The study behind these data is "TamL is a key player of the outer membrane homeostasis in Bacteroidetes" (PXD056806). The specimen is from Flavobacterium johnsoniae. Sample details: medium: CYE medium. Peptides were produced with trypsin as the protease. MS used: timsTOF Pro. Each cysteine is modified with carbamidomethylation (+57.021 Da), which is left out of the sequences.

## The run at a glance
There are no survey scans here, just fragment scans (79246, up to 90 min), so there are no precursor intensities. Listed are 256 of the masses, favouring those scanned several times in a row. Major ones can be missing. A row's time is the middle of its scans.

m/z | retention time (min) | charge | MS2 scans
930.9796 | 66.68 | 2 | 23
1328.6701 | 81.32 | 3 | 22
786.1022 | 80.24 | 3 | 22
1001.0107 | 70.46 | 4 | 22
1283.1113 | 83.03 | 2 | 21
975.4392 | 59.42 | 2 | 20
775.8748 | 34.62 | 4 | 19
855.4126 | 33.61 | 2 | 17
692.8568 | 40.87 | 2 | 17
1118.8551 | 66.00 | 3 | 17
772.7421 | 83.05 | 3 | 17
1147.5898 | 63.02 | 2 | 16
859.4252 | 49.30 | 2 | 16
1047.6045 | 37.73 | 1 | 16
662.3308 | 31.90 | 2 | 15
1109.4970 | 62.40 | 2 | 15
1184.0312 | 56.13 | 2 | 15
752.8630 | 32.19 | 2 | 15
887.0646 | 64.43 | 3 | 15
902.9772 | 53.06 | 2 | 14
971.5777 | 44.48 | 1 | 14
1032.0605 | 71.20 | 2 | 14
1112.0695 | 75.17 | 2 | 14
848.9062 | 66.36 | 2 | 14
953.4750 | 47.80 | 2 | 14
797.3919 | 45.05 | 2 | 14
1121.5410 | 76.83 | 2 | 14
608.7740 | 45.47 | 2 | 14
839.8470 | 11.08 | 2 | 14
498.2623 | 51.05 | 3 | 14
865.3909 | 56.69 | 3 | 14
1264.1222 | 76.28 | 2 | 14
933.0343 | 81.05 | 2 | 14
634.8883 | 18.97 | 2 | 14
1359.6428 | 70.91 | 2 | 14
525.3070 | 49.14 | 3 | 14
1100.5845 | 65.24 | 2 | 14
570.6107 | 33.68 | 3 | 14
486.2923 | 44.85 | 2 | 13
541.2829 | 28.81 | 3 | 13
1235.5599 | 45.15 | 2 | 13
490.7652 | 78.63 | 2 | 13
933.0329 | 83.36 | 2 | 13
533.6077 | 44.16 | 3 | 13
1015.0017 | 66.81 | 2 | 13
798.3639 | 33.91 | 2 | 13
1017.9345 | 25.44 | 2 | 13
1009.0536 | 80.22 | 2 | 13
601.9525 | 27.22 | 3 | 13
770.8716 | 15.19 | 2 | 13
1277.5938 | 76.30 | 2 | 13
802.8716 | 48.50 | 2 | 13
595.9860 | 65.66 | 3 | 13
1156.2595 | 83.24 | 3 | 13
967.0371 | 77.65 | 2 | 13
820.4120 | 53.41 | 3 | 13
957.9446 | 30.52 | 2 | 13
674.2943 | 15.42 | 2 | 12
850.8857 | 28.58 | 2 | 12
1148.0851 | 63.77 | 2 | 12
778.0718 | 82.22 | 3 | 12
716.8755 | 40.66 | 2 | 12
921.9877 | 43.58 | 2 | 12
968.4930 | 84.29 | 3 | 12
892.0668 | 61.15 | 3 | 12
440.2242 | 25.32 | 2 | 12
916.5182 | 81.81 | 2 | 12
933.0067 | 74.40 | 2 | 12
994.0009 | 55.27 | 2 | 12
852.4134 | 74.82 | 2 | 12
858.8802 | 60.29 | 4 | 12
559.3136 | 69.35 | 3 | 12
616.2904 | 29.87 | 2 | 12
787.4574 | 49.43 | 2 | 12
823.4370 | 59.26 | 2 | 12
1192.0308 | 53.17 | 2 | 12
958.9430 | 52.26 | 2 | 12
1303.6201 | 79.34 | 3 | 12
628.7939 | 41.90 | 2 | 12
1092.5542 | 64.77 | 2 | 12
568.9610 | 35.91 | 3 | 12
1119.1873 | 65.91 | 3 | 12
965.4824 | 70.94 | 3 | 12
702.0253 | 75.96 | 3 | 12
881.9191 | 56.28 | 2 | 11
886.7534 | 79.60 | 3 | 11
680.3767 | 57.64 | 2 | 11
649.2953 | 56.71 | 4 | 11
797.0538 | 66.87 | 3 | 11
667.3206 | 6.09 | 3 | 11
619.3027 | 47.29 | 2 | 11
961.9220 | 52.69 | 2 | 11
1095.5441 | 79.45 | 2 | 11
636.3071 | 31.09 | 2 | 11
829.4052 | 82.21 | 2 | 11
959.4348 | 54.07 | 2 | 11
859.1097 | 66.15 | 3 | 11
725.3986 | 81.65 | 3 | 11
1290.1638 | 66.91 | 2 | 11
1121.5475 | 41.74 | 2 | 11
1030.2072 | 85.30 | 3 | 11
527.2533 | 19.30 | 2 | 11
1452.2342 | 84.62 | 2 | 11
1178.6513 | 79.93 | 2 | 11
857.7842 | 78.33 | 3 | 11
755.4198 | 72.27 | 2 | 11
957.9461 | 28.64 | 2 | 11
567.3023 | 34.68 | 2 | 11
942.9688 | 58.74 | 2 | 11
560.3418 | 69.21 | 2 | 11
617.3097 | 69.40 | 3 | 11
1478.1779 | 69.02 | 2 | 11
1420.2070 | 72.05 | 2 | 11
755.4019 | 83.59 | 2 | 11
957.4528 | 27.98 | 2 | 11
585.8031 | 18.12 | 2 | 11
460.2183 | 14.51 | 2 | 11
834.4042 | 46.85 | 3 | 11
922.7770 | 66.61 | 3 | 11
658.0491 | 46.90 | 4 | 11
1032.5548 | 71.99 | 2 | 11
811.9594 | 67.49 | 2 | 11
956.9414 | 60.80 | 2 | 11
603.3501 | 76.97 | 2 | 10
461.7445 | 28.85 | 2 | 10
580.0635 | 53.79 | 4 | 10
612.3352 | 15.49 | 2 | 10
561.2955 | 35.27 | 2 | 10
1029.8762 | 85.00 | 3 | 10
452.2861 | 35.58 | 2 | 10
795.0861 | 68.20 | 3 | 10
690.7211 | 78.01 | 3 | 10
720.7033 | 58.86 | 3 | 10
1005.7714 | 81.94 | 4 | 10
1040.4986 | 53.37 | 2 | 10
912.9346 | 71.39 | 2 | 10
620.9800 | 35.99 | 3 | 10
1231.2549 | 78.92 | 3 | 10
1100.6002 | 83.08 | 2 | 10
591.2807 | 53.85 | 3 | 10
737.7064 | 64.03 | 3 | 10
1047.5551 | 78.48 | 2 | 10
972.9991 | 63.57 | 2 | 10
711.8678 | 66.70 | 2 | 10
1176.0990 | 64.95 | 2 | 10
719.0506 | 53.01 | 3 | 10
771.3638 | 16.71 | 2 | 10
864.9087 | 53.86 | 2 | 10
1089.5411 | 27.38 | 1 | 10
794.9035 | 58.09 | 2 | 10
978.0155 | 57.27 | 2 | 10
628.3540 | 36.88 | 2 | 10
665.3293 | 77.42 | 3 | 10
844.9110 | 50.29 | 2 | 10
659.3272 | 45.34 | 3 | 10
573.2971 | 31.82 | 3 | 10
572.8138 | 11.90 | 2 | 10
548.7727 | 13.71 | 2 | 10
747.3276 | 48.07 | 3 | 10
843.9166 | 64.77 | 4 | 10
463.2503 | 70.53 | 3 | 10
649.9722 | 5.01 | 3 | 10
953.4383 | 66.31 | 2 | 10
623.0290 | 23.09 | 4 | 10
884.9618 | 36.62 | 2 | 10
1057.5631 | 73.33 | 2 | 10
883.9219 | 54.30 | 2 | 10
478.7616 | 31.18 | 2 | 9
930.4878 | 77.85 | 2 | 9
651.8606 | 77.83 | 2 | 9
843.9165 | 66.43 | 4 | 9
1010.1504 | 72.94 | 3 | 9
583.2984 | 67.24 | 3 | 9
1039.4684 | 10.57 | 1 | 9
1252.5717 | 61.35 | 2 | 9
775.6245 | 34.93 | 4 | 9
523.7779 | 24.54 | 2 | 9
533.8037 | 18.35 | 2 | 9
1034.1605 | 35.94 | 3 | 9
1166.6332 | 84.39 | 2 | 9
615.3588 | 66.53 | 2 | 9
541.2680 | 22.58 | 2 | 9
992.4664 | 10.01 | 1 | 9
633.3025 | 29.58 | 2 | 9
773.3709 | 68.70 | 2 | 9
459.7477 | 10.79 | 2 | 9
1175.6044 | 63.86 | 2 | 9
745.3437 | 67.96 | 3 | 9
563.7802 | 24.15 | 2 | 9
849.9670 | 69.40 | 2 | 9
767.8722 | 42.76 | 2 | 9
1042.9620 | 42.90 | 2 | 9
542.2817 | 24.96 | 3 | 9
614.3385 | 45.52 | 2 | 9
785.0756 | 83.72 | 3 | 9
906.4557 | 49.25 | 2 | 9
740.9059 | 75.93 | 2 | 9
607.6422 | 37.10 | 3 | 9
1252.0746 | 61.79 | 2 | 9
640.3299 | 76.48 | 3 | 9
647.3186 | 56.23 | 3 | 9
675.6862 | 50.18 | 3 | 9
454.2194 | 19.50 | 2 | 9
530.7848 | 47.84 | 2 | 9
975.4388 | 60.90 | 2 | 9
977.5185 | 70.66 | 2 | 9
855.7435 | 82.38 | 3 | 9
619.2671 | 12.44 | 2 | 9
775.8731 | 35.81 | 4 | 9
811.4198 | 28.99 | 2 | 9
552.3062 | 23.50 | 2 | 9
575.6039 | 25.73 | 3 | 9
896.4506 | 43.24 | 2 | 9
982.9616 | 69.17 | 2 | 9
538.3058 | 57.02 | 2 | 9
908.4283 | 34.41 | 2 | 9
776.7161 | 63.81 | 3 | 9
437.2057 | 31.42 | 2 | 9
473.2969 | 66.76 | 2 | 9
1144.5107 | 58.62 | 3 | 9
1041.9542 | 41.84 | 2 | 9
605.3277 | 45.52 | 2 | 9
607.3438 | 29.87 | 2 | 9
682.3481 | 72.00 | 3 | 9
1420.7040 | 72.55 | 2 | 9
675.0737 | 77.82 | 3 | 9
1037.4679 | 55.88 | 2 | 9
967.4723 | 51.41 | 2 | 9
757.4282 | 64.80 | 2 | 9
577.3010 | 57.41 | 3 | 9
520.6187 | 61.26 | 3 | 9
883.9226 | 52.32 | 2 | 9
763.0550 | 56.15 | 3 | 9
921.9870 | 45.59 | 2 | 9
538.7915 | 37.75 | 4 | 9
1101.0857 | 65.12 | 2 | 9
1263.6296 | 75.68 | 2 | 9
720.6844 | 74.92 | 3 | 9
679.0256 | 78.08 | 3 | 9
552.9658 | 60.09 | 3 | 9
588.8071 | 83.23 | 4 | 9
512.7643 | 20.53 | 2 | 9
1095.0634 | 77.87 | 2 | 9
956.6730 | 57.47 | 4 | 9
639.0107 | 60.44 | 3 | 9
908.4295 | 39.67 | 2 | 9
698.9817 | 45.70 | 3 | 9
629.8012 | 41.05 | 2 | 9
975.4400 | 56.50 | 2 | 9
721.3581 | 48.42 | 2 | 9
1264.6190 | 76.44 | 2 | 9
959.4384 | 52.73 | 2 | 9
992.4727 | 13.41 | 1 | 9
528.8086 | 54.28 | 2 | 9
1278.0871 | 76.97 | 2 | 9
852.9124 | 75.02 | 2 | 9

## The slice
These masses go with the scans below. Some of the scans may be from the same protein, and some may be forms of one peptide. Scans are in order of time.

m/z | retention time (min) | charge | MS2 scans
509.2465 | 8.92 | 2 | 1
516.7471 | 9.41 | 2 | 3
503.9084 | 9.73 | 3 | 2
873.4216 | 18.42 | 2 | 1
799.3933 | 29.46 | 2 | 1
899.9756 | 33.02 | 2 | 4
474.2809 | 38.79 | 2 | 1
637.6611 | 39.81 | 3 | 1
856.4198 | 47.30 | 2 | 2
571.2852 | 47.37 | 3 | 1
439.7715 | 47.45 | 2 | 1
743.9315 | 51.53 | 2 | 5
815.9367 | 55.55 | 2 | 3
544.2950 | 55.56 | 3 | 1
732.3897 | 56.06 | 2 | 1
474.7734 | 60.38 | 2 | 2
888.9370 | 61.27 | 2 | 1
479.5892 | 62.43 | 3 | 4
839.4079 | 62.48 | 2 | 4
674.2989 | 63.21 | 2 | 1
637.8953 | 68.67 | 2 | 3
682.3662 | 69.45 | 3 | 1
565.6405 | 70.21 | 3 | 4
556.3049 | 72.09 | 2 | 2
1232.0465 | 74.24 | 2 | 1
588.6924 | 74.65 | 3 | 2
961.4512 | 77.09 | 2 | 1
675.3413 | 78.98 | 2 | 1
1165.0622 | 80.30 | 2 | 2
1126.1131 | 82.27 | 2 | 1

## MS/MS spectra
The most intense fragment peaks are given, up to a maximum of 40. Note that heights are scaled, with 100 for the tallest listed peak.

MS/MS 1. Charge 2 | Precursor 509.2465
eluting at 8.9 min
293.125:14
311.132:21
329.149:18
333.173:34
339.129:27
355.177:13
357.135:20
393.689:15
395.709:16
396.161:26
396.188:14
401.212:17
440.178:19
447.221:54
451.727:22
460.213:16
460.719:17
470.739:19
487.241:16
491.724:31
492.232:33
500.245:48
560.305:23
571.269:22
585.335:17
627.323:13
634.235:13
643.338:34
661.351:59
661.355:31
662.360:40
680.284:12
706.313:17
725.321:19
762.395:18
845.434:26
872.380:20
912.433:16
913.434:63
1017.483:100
Annotated peaks:
y3: 333.173
b4-H2O: 339.129
b4: 357.135
b5-H2O: 440.178
y4: 447.221
y9 2+: 451.727
parent-H2O 2+: 500.245
y5: 560.305
b6: 571.269
y6-H2O: 643.338
y6: 661.351
y6 13C: 662.360
b8-NH3: 725.321
y7: 762.395
y8: 845.434
parent: 1017.483
Best match: DGT(-h2o)TTLNGEK (confidence 0.80) or D(-h2o)GTTTLNGEK (confidence 0.10)

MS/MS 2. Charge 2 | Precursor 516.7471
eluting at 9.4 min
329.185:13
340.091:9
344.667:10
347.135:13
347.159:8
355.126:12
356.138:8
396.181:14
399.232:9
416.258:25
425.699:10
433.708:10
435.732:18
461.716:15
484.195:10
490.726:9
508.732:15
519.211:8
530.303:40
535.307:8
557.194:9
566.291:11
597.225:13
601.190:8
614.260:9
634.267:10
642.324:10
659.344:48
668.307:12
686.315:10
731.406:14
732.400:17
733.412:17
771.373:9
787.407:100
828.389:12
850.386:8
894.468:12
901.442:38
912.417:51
Annotated peaks:
b3-H2O: 356.138
y3-NH3: 399.232
y3: 416.258
y4: 530.303
y5-NH3: 642.324
y5: 659.344
y6: 787.407
y7: 901.442
Best match: MNQENQLR (confidence 0.99)

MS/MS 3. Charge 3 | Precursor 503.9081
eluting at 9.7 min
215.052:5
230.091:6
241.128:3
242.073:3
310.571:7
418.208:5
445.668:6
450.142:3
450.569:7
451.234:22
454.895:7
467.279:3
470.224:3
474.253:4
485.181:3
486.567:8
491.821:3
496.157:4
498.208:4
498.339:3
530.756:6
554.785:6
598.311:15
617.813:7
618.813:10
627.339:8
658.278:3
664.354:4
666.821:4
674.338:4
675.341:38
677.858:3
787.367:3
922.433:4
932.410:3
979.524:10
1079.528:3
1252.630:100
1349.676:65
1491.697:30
Annotated peaks:
a2: 230.091
internal-PGSEV: 470.224
y8 2+: 554.785
y9 2+: 598.311
y10-H2O 2+: 617.813
y11-NH3 2+: 666.821
y11 2+: 675.341
y7: 979.524
y10: 1252.630
y11: 1349.676
Best match: CPGSEVREEYKR (confidence 0.90)

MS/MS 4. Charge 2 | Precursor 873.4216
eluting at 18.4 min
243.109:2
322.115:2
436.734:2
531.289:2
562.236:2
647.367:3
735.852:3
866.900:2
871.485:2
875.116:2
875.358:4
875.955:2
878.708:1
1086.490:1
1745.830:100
Annotated peaks:
b3: 243.109
y4: 531.289
y7: 871.485
b9: 875.358
parent: 1745.830
Best match: GGQAFNGQDSRPENIR (confidence 0.60)

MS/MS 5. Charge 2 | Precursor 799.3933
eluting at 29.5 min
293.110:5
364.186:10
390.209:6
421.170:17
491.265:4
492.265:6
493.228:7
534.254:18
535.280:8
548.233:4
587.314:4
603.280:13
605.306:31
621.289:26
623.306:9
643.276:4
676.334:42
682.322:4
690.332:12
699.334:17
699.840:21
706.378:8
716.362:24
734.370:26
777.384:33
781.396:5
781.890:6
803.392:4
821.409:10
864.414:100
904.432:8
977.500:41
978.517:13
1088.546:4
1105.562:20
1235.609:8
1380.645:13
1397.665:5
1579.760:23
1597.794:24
Annotated peaks:
b3: 364.186
y3: 390.209
internal-YEQ: 421.170
b4: 493.228
internal-YEQI: 534.254
b5-H2O: 603.280
y5: 605.306
b5: 621.289
y6: 676.334
y12-H2O 2+: 690.332
y12 2+: 699.334
y12 2+ 13C: 699.840
a6: 706.378
b6-H2O: 716.362
b6: 734.370
y7: 777.384
b7-H2O: 803.392
b7: 821.409
y8: 864.414
b8-H2O: 904.432
y9: 977.500
y10: 1105.562
y12-NH3: 1380.645
y12: 1397.665
Best match: TVYEQISTANTNTR (confidence 0.99)

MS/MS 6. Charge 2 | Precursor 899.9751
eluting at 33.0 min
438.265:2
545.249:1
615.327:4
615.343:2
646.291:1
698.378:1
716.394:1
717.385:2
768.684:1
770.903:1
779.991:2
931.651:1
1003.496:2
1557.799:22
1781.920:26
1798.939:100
Annotated peaks:
b4: 438.265
y5: 615.327
y6-H2O: 698.378
y6: 716.394
y14-NH3 2+: 770.903
y9: 1003.496
y14: 1557.799
parent: 1798.939
Best match: QIPVTEKGTETPEIEK (confidence 0.90)

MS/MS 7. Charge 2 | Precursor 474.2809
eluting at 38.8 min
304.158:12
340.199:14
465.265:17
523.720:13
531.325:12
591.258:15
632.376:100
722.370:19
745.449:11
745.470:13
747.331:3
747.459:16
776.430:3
Annotated peaks:
y5: 632.376
y6: 745.449
Best match: TTLESRLK (confidence 0.90)

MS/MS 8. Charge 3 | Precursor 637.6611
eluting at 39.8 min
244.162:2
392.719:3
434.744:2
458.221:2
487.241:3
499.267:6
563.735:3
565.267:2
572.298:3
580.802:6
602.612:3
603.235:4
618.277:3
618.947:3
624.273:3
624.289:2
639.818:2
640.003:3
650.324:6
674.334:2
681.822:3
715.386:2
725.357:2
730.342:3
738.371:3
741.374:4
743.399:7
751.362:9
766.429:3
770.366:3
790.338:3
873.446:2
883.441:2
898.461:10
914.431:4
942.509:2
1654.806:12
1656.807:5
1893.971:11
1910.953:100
Annotated peaks:
b9 2+: 499.267
b10-NH3 2+: 572.298
b10 2+: 580.802
y7: 751.362
y14-H2O 2+: 770.366
b8: 898.461
y8: 914.431
y15: 1654.806
parent: 1910.953
Best match: KQPVKSDDVYDLASMSK (confidence 0.90)

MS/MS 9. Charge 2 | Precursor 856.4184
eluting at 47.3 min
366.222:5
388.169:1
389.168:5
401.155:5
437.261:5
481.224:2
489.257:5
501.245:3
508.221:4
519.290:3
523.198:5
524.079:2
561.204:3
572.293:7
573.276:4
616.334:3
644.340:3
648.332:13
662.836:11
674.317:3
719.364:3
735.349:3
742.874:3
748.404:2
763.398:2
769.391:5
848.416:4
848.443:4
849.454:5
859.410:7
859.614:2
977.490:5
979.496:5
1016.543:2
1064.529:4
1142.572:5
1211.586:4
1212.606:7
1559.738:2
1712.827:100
Annotated peaks:
b4: 388.169
y8 2+: 489.257
b5: 501.245
internal-CLAY: 508.221
y4: 519.290
b6: 572.293
y5: 648.332
y11 2+: 662.836
b7: 735.349
y7: 848.443
y8: 977.490
b10: 1064.529
y10: 1211.586
Best match: GAVCLAYETVEKTDR (confidence 0.99)

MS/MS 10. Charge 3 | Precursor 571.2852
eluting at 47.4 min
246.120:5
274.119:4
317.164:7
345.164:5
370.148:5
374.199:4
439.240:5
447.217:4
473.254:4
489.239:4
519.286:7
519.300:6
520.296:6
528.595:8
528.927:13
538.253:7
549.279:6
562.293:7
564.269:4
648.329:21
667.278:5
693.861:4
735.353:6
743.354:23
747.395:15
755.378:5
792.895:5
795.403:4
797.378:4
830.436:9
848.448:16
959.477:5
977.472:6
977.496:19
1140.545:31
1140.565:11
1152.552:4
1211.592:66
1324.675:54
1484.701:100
Same neutral mass as scan 9, in a different charge state and at about the same time. The peaks in common include scan 9's b7, y4, y5, y7, y8 and y10.
Annotated peaks:
internal-CL: 274.119
b4-H2O: 370.148
y6 2+: 374.199
y8 2+: 489.239
y4: 519.286
y13 3+: 528.595
y13 3+ 13C: 528.927
y5: 648.329
b7: 735.353
y6: 747.395
y7-H2O: 830.436
y7: 848.448
y8-H2O: 959.477
y8: 977.496
y9: 1140.545
y10: 1211.592
y11: 1324.675
y12: 1484.701
Best match: GAVCLAYETVEKTDR (confidence 0.99)

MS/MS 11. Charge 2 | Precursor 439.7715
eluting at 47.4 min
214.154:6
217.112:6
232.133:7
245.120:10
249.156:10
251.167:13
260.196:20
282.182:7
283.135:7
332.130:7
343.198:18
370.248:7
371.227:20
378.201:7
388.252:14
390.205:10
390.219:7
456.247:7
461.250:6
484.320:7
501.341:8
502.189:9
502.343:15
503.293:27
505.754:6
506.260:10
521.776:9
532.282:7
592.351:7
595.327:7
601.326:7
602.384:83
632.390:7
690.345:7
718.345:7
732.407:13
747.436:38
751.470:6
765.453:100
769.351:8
Annotated peaks:
a2: 249.156
y2: 260.196
internal-TIQ: 343.198
y3-NH3: 371.227
b3: 378.201
y3: 388.252
y4-NH3: 484.320
y4: 501.341
internal-YTIQ: 506.260
b5-H2O: 601.326
y5: 602.384
y6-H2O: 747.436
y6: 765.453
Best match: IYTIQIK (confidence 0.95)

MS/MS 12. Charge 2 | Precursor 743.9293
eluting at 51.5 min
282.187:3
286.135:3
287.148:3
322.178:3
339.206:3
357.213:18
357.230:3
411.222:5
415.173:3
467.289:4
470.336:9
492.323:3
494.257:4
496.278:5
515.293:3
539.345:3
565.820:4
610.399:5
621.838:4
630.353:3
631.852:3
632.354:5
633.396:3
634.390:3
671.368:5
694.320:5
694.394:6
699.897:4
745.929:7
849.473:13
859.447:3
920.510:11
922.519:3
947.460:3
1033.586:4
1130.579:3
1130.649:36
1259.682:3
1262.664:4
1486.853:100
Annotated peaks:
b3-H2O: 339.206
b3: 357.213
internal-EPIA: 411.222
y4: 470.336
y10 2+: 565.820
y11-NH3 2+: 621.838
y11 2+: 630.353
y5: 633.396
y12 2+: 694.394
y7: 849.473
y8: 920.510
y9: 1033.586
y10: 1130.649
y11: 1259.682
parent: 1486.853
Best match: VKEPIASEYPLIK (confidence 0.99)

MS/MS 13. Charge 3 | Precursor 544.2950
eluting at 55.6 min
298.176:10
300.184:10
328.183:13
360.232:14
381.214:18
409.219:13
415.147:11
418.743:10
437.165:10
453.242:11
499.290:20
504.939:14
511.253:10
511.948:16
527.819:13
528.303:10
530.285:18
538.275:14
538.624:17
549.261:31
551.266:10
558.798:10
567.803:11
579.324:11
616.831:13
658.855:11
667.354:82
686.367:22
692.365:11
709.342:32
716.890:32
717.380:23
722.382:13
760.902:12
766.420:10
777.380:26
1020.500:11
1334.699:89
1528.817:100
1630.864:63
Annotated peaks:
b3: 298.176
b4-H2O: 381.214
b8-H2O 2+: 418.743
y7 2+: 453.242
parent-NH3 3+: 538.624
y4: 549.261
y10 2+: 616.831
y11 2+: 667.354
y12 2+: 716.890
y6: 777.380
y8: 1020.500
parent: 1630.864
Best match: TPVTVIDKEVTWDK (confidence 0.99)

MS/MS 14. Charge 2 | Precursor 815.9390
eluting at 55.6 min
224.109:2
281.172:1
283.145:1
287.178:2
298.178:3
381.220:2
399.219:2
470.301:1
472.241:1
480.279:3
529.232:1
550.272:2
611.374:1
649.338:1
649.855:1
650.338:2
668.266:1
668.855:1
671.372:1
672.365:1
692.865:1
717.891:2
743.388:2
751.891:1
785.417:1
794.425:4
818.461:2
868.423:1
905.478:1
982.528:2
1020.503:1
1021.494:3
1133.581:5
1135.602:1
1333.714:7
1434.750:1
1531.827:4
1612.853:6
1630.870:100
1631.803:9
Annotated peaks:
b3: 298.178
b4-H2O: 381.220
b4: 399.219
b5-H2O: 480.279
b6: 611.374
y7: 905.478
y8: 1020.503
y9: 1133.581
y11: 1333.714
parent: 1630.870
Best match: TPVTVIDKEVTWDK (confidence 0.90)

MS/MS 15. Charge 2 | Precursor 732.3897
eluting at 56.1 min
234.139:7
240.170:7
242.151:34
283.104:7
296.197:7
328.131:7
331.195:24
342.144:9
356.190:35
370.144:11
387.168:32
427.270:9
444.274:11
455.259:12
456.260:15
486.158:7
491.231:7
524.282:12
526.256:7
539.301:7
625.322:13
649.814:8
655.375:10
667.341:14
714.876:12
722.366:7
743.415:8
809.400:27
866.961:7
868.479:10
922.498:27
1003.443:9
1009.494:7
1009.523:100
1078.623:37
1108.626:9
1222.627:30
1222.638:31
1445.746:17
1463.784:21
Annotated peaks:
y2: 234.139
b2: 242.151
y3: 331.195
b3: 356.190
y4: 444.274
b4: 455.259
b5-H2O: 524.282
b6: 655.375
y12-NH3 2+: 667.341
y6: 722.366
y7: 809.400
y8: 922.498
y9: 1009.523
y11: 1222.627
Best match: IQNVSLSYDLPSK (confidence 0.99)

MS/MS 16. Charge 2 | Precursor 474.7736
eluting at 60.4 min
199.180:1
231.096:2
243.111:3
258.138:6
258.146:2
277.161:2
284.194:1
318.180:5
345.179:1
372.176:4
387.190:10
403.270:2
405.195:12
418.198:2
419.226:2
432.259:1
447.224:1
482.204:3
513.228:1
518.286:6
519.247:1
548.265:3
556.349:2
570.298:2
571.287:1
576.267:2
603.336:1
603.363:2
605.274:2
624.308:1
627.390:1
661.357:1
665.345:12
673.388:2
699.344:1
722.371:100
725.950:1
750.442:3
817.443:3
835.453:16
Annotated peaks:
a2: 199.180
y2-H2O: 258.146
b3: 284.194
internal-IGF: 318.180
internal-LEE: 372.176
y3-H2O: 387.190
y3: 405.195
internal-GFLE: 447.224
y4: 518.286
y5: 665.345
b6: 673.388
y6: 722.371
y7-H2O: 817.443
y7: 835.453
Best match: LIGFLEEK (confidence 0.99)

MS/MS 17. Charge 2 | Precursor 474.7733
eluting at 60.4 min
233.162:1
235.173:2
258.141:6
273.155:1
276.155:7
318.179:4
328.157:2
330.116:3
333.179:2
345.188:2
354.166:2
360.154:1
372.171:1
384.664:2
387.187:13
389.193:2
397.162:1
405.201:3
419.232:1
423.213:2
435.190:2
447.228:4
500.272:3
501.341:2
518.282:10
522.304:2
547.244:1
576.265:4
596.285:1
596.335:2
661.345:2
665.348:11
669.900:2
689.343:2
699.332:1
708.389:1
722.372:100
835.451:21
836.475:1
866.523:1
The same precursor as scan 16 and at about the same time. Shared peaks include that scan's y3, y4, y5, y6 and y7.
Annotated peaks:
y2-H2O: 258.141
y2: 276.155
internal-IGF: 318.179
y5 2+: 333.179
y3-H2O: 387.187
y3: 405.201
y4-H2O: 500.272
y4: 518.282
y5: 665.348
y6: 722.372
y7: 835.451
Best match: LIGFLEEK (confidence 0.99)

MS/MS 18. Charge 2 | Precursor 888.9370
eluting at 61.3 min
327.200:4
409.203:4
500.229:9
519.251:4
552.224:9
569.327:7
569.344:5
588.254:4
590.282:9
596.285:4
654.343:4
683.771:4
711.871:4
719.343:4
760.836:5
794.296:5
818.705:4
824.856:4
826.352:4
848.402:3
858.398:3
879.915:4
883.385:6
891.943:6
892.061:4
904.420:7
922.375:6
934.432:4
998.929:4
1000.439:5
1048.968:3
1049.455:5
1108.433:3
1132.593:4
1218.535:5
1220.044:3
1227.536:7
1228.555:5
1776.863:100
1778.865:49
Annotated peaks:
b4: 500.229
y4: 519.251
y5: 590.282
y6: 719.343
parent-H2O 2+: 879.915
y8: 904.420
Best match: HNFTFLLGQEAQESR (confidence 0.90)

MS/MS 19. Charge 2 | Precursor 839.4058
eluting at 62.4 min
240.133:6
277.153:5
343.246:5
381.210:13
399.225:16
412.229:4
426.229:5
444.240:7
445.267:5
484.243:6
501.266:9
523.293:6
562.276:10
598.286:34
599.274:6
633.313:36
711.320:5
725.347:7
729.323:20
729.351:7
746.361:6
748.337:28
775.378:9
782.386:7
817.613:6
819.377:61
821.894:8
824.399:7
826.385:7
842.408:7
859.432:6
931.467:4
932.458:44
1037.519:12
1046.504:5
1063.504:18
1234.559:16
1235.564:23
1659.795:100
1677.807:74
Annotated peaks:
b4-H2O: 426.229
b4: 444.240
b5-NH3: 484.243
b5: 501.266
y4: 562.276
b6-NH3: 598.286
y5: 633.313
b7-NH3: 729.323
b7: 746.361
y6: 748.337
y14 2+: 775.378
y7: 819.377
b8-NH3: 842.408
b8: 859.432
y8: 932.458
y9: 1063.504
y11: 1234.559
y11 13C: 1235.564
parent: 1677.807
Best match: QTTIGNMLADACVQR (confidence 0.99)

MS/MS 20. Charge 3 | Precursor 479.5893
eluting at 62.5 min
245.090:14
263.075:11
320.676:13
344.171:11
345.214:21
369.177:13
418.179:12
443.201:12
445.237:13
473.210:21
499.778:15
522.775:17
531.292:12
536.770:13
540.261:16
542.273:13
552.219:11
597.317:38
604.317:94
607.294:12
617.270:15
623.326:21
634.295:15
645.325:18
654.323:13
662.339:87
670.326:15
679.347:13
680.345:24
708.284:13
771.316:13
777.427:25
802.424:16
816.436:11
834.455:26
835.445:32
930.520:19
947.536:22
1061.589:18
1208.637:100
Annotated peaks:
y3: 345.214
b4-NH3: 473.210
y9-NH3 2+: 522.775
y9 2+: 531.292
y11 2+: 662.339
y6: 777.427
y7-H2O: 816.436
y7: 834.455
y8: 947.536
y9: 1061.589
y10: 1208.637
Best match: IDFNLGFREPTK (confidence 0.99)

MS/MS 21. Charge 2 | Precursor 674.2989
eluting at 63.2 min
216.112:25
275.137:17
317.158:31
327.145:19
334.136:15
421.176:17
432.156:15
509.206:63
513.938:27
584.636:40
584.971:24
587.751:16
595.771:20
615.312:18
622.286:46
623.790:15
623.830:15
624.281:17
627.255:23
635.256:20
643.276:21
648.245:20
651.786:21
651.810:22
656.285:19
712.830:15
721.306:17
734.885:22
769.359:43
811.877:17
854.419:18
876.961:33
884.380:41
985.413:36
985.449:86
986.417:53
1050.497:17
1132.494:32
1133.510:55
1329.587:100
Annotated peaks:
y4: 509.206
y5: 622.286
y6: 769.359
y7: 884.380
y8: 985.413
y9: 1132.494
Best match: NTFTDFIDCSK (confidence 0.99)

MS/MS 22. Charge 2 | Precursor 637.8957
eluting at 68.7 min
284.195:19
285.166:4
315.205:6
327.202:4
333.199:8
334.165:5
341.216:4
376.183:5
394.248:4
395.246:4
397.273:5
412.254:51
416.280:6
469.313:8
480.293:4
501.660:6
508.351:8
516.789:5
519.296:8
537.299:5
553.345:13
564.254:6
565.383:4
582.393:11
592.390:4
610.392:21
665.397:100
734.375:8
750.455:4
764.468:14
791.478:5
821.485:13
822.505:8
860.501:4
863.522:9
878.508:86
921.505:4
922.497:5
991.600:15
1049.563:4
Annotated peaks:
b3: 284.195
y3: 315.205
internal-LGGV: 327.202
y7 2+: 333.199
internal-LLGG: 341.216
y4: 412.254
internal-PGVPPA: 519.296
a7: 582.393
b7-H2O: 592.390
b7: 610.392
y7: 665.397
b9: 764.468
y9: 821.485
b10: 863.522
y10: 878.508
y11: 991.600
Best match: GILLGGVPGVPPAK (confidence 0.99)

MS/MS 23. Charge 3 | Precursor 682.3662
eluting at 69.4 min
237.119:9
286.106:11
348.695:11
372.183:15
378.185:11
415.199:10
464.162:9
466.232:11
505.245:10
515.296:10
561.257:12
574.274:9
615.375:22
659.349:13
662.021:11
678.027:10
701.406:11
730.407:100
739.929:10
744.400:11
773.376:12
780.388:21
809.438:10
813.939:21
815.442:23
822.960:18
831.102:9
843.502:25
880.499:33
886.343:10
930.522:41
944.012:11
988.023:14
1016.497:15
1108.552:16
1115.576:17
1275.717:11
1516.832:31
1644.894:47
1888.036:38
Annotated peaks:
b7-NH3 2+: 378.185
y10 2+: 515.296
y6: 615.375
y13 2+: 701.406
y7: 730.407
y15-H2O 2+: 813.939
y15 2+: 822.960
y8: 843.502
y9: 930.522
y17 2+: 944.012
b9: 1016.497
b10: 1115.576
y14: 1516.832
y15: 1644.894
Best match: ASEIQDKPFVSIDQALVGK (confidence 0.99)

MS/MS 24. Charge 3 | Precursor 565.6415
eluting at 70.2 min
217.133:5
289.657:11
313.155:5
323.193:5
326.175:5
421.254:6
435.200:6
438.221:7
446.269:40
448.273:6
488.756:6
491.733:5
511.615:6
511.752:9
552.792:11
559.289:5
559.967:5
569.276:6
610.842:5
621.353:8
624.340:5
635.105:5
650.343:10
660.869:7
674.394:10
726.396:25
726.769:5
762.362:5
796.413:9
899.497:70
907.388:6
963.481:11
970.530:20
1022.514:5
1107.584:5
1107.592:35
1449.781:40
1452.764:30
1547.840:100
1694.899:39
Annotated peaks:
a2: 217.133
internal-VLHA: 421.254
internal-HAPE: 435.200
y4: 446.269
parent-NH3 3+: 559.967
y11 2+: 610.842
internal-PENIGL: 624.340
b7: 796.413
y8: 899.497
y9: 970.530
b9: 1022.514
y10: 1107.592
y14: 1547.840
parent: 1694.899
Best match: FPMVLHAPENIGLTR (confidence 0.99)

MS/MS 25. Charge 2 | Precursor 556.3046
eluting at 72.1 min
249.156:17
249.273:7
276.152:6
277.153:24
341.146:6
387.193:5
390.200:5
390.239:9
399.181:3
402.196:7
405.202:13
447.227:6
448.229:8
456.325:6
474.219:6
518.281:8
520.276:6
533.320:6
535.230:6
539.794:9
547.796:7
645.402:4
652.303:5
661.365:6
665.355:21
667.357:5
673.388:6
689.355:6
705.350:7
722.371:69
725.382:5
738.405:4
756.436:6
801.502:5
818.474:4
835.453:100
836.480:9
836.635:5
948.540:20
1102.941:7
Compared with scan 16, this peptide measures about 163.06 Da heavier. Shared peaks include that scan's y3, y4, y5, y6 and y7.
Annotated peaks:
a2: 249.156
y2: 276.152
b2: 277.153
y3-H2O: 387.193
internal-FLE: 390.200
b3: 390.239
y3: 405.202
y4: 518.281
parent-NH3 2+: 547.796
y5: 665.355
y6-NH3: 705.350
y6: 722.371
y7: 835.453
y8: 948.540
Best match: YLIGFLEEK (confidence 0.99)

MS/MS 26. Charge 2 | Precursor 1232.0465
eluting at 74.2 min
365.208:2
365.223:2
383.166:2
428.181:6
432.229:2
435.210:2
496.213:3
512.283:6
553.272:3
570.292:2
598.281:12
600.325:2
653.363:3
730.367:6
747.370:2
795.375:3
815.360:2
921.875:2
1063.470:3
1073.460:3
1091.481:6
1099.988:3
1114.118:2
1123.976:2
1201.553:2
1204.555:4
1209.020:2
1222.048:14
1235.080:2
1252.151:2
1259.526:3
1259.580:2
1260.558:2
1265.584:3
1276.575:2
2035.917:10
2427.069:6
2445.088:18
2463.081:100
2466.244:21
Annotated peaks:
y3: 365.223
b3: 428.181
y4: 512.283
a5: 570.292
b5: 598.281
y6: 730.367
b7-H2O: 795.375
a9: 1063.470
y10: 1073.460
b9: 1091.481
y20 2+: 1099.988
b10: 1204.555
y12: 1259.526
y19: 2035.917
parent: 2463.081
Best match: TYYVATNDYLAN(deam)GGDNMSFFAK (confidence 0.45) or TYYVATNDYLANGGDN(deam)MSFFAK (confidence 0.25)

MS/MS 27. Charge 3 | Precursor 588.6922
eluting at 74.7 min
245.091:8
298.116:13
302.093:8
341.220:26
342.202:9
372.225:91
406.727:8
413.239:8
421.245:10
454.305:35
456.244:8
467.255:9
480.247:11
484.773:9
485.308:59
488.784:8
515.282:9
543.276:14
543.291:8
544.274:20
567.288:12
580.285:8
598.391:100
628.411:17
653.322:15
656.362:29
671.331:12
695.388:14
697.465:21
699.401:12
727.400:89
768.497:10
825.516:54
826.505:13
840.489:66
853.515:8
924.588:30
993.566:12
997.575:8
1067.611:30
Annotated peaks:
internal-IVGA: 341.220
internal-DLI: 342.202
y4: 372.225
internal-ADLI: 413.239
y5: 485.308
y6: 598.391
y7: 697.465
a7: 699.401
b7: 727.400
y8: 768.497
y9: 825.516
b8: 840.489
y10: 924.588
b11: 1067.611
Best match: AIKDADLIVGAVLIPGAK (confidence 0.90)

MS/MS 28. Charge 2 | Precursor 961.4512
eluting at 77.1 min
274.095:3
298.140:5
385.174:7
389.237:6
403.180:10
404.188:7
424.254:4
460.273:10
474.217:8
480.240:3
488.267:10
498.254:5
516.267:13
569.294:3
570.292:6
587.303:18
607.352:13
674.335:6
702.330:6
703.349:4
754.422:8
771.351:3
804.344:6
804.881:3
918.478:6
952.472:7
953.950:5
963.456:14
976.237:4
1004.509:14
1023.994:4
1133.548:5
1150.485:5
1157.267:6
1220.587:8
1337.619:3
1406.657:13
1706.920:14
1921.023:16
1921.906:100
Annotated peaks:
b3-H2O: 298.140
b4-H2O: 385.174
y3: 389.237
b4: 403.180
y4: 460.273
b5-H2O: 498.254
b5: 516.267
b6-H2O: 569.294
b6: 587.303
y5: 607.352
a7: 674.335
b7: 702.330
y6: 754.422
b8-H2O: 771.351
y8: 1004.509
y9: 1133.548
b11-H2O: 1150.485
y10: 1220.587
y12: 1406.657
parent: 1921.906
Best match: LSDSLADSESYFFAEIK (confidence 0.99)

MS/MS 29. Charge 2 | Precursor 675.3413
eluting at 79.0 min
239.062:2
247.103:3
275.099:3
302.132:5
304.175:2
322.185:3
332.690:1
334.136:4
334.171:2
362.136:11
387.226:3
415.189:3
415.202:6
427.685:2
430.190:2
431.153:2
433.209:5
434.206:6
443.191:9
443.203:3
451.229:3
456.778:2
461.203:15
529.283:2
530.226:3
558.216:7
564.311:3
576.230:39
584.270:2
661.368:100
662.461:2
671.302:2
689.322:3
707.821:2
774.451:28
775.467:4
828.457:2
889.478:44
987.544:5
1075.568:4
Annotated peaks:
b2: 275.099
y2-H2O: 304.175
y2: 322.185
a3: 334.136
b3: 362.136
a4: 433.209
y3-NH3: 434.206
b4-H2O: 443.191
y3: 451.229
b4: 461.203
y9-H2O 2+: 529.283
b5-H2O: 558.216
y4: 564.311
b5: 576.230
y5: 661.368
b6-H2O: 671.302
b6: 689.322
y6: 774.451
y7: 889.478
y9: 1075.568
Best match: (pyro)-QYSVDLPIEFR (confidence 0.99)

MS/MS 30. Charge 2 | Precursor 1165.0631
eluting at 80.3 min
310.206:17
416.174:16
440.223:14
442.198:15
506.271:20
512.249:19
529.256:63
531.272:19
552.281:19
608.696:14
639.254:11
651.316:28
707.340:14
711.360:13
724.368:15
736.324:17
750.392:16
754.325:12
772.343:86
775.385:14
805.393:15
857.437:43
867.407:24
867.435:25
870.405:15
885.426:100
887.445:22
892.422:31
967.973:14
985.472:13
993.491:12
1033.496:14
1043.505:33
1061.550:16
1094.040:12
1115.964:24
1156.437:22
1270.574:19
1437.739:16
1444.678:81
Annotated peaks:
b4: 416.174
b5: 529.256
y5: 651.316
y6: 750.392
b8-H2O: 754.325
b8: 772.343
b9-H2O: 867.407
b9: 885.426
y16-NH3 2+: 892.422
y19 2+: 1043.505
y12: 1444.678
Best match: DQTAIGDAIPDFTYAVTNNFR (confidence 0.90)

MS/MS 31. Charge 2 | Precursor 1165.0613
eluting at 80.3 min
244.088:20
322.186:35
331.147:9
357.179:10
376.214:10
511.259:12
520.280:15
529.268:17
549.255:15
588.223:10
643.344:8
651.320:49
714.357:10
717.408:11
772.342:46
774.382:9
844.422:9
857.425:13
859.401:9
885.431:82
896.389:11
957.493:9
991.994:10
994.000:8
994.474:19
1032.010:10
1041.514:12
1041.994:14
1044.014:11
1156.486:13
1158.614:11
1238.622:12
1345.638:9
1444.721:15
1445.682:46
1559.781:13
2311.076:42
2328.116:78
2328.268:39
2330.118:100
The same precursor as scan 30 and at about the same time. The peaks in common include scan 30's b5, b8, b9 and y5.
Annotated peaks:
y2: 322.186
internal-AIGD: 357.179
b5-H2O: 511.259
b5: 529.268
y5: 651.320
b8: 772.342
b9: 885.431
b13: 1345.638
Best match: DQTAIGDAIPDFTYAVTNNFR (confidence 0.90)

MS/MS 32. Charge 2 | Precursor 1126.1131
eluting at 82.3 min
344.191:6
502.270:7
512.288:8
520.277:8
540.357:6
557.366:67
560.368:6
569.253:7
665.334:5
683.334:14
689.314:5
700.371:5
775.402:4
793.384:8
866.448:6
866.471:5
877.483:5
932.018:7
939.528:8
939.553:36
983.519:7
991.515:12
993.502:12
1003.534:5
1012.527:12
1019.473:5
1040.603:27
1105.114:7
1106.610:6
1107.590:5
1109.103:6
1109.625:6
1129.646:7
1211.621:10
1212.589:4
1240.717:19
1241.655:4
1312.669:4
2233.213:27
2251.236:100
Annotated peaks:
b5-H2O: 502.270
y10-NH3 2+: 512.288
b5: 520.277
y5: 557.366
b6-H2O: 665.334
b6: 683.334
b7-H2O: 793.384
y16 2+: 866.471
y9: 939.553
b9-H2O: 993.502
y10: 1040.603
b10-H2O: 1106.610
b10-NH3: 1107.590
y11-H2O: 1109.625
b11: 1211.621
y12: 1240.717
b12: 1312.669
parent: 2251.236
Best match: ASITFYQSLLSTPDGLPLLSK (confidence 0.90)

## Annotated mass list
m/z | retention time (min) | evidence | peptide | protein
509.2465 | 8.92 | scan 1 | DGT(-h2o)TTLNGEK (site uncertain) | Outer membrane protein beta-barrel domain-containing protein (A0A1M6QHY4)
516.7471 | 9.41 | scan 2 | MNQENQLR | PAS domain S-box-containing protein (A0A1M7BGP5)
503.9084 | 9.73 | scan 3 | CPGSEVREEYKR | ilvC
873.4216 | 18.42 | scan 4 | GGQAFNGQDSRPENIR (uncertain) | Predicted oxidoreductase (A0A1M5KNL2), if the peptide is right
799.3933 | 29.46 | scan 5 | TVYEQISTANTNTR | Beta-lactamase (A5FAG4)
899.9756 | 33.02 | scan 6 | QIPVTEKGTETPEIEK | 5'-Nucleotidase domain protein (A5FE84)
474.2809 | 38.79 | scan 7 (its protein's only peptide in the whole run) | TTLESRLK | Methyltransferase domain-containing protein (A5FN84) (rests on one peptide)
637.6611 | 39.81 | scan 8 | KQPVKSDDVYDLASMSK | Beta-lactamase (A5FAG4)
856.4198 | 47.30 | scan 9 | GAVCLAYETVEKTDR | Alanine dehydrogenase (A0A1M5JRC5)
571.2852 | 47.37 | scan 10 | GAVCLAYETVEKTDR | Alanine dehydrogenase (A0A1M5JRC5)
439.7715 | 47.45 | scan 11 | IYTIQIK | Proline-specific endopeptidase (A5FGU1)
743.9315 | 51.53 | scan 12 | VKEPIASEYPLIK | Alanine dehydrogenase (A0A1M5JRC5)
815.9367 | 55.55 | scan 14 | TPVTVIDKEVTWDK | PAS domain S-box-containing protein (A0A1M7BGP5)
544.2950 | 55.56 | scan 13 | TPVTVIDKEVTWDK | PAS domain S-box-containing protein (A0A1M7BGP5)
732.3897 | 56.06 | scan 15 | IQNVSLSYDLPSK | TonB-linked outer membrane protein, SusC/RagA family (A0A1M5VEM4)
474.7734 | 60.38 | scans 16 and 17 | LIGFLEEK | PAS domain S-box-containing protein (A0A1M7BGP5)
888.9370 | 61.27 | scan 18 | HNFTFLLGQEAQESR | TonB-linked outer membrane protein, SusC/RagA family (A0A1M5VEM4)
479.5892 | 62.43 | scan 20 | IDFNLGFREPTK | kup
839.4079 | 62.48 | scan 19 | QTTIGNMLADACVQR | 5'-Nucleotidase domain protein (A5FE84)
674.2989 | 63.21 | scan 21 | NTFTDFIDCSK | Proline-specific endopeptidase (A5FGU1)
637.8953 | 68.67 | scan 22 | GILLGGVPGVPPAK | Alanine dehydrogenase (A0A1M5JRC5)
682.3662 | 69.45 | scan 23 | ASEIQDKPFVSIDQALVGK | TonB-linked outer membrane protein, SusC/RagA family (A0A1M5VEM4)
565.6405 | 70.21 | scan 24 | FPMVLHAPENIGLTR | kup
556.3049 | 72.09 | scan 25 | YLIGFLEEK | PAS domain S-box-containing protein (A0A1M7BGP5)
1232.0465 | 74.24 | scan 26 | TYYVATNDYLAN(deam)GGDNMSFFAK (only a guess) | 5'-Nucleotidase domain protein (A5FE84), if the peptide is right
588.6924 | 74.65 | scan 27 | AIKDADLIVGAVLIPGAK | Alanine dehydrogenase (A0A1M5JRC5)
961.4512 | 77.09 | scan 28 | LSDSLADSESYFFAEIK | DNA mismatch repair protein MutS domain protein (A5FGE2)
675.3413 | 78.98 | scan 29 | (pyro)-QYSVDLPIEFR | Outer membrane protein beta-barrel domain-containing protein (A0A1M6QHY4)
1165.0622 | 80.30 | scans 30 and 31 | DQTAIGDAIPDFTYAVTNNFR | TonB-linked outer membrane protein, SusC/RagA family (A0A1M5VEM4)
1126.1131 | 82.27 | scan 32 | ASITFYQSLLSTPDGLPLLSK | Beta-lactamase (A5FAG4)

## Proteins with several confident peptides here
- Scans 1 and 29: 2 peptides of Outer membrane protein beta-barrel domain-containing protein (SAMN05444388_101630, A0A1M6QHY4). These scans cover residues 126-136 and 211-220 of its 235 residues.
- Scans 2, 13, 14, 16, 17 and 25: 4 peptides of PAS domain S-box-containing protein (SAMN05444388_105270, A0A1M7BGP5). These scans cover residues 1-22 and 156-164 of its 208 residues.
- Scans 5, 8 and 32: 3 peptides of Beta-lactamase (Fjoh_4807, A5FAG4). These scans cover residues 79-95, 147-167 and 217-230 of its 434 residues.
- Scans 6 and 19: 2 peptides of 5'-Nucleotidase domain protein (Fjoh_3472, A5FE84). These scans cover residues 40-55 and 87-101 of its 259 residues. Scan 26 may belong here too.
- Scans 9, 10, 12, 22 and 27: 4 peptides of Alanine dehydrogenase (SAMN05444388_102661, A0A1M5JRC5). These scans cover residues 74-86, 111-125, 157-170 and 228-245 of its 372 residues.
- Scans 11 and 21: 2 peptides of Proline-specific endopeptidase (Fjoh_2556, A5FGU1). These scans cover residues 153-159 and 509-519 of its 686 residues.
- Scans 15, 18, 23, 30 and 31: 4 peptides of TonB-linked outer membrane protein, SusC/RagA family (SAMN05444388_11719, A0A1M5VEM4). These scans cover residues 126-144, 523-537, 854-874 and 959-971 of its 1034 residues.
- Scans 20 and 24: 2 peptides of Probable potassium transport system protein Kup (kup, A5FAI5). These scans cover residues 541-552 and 640-654 of its 657 residues.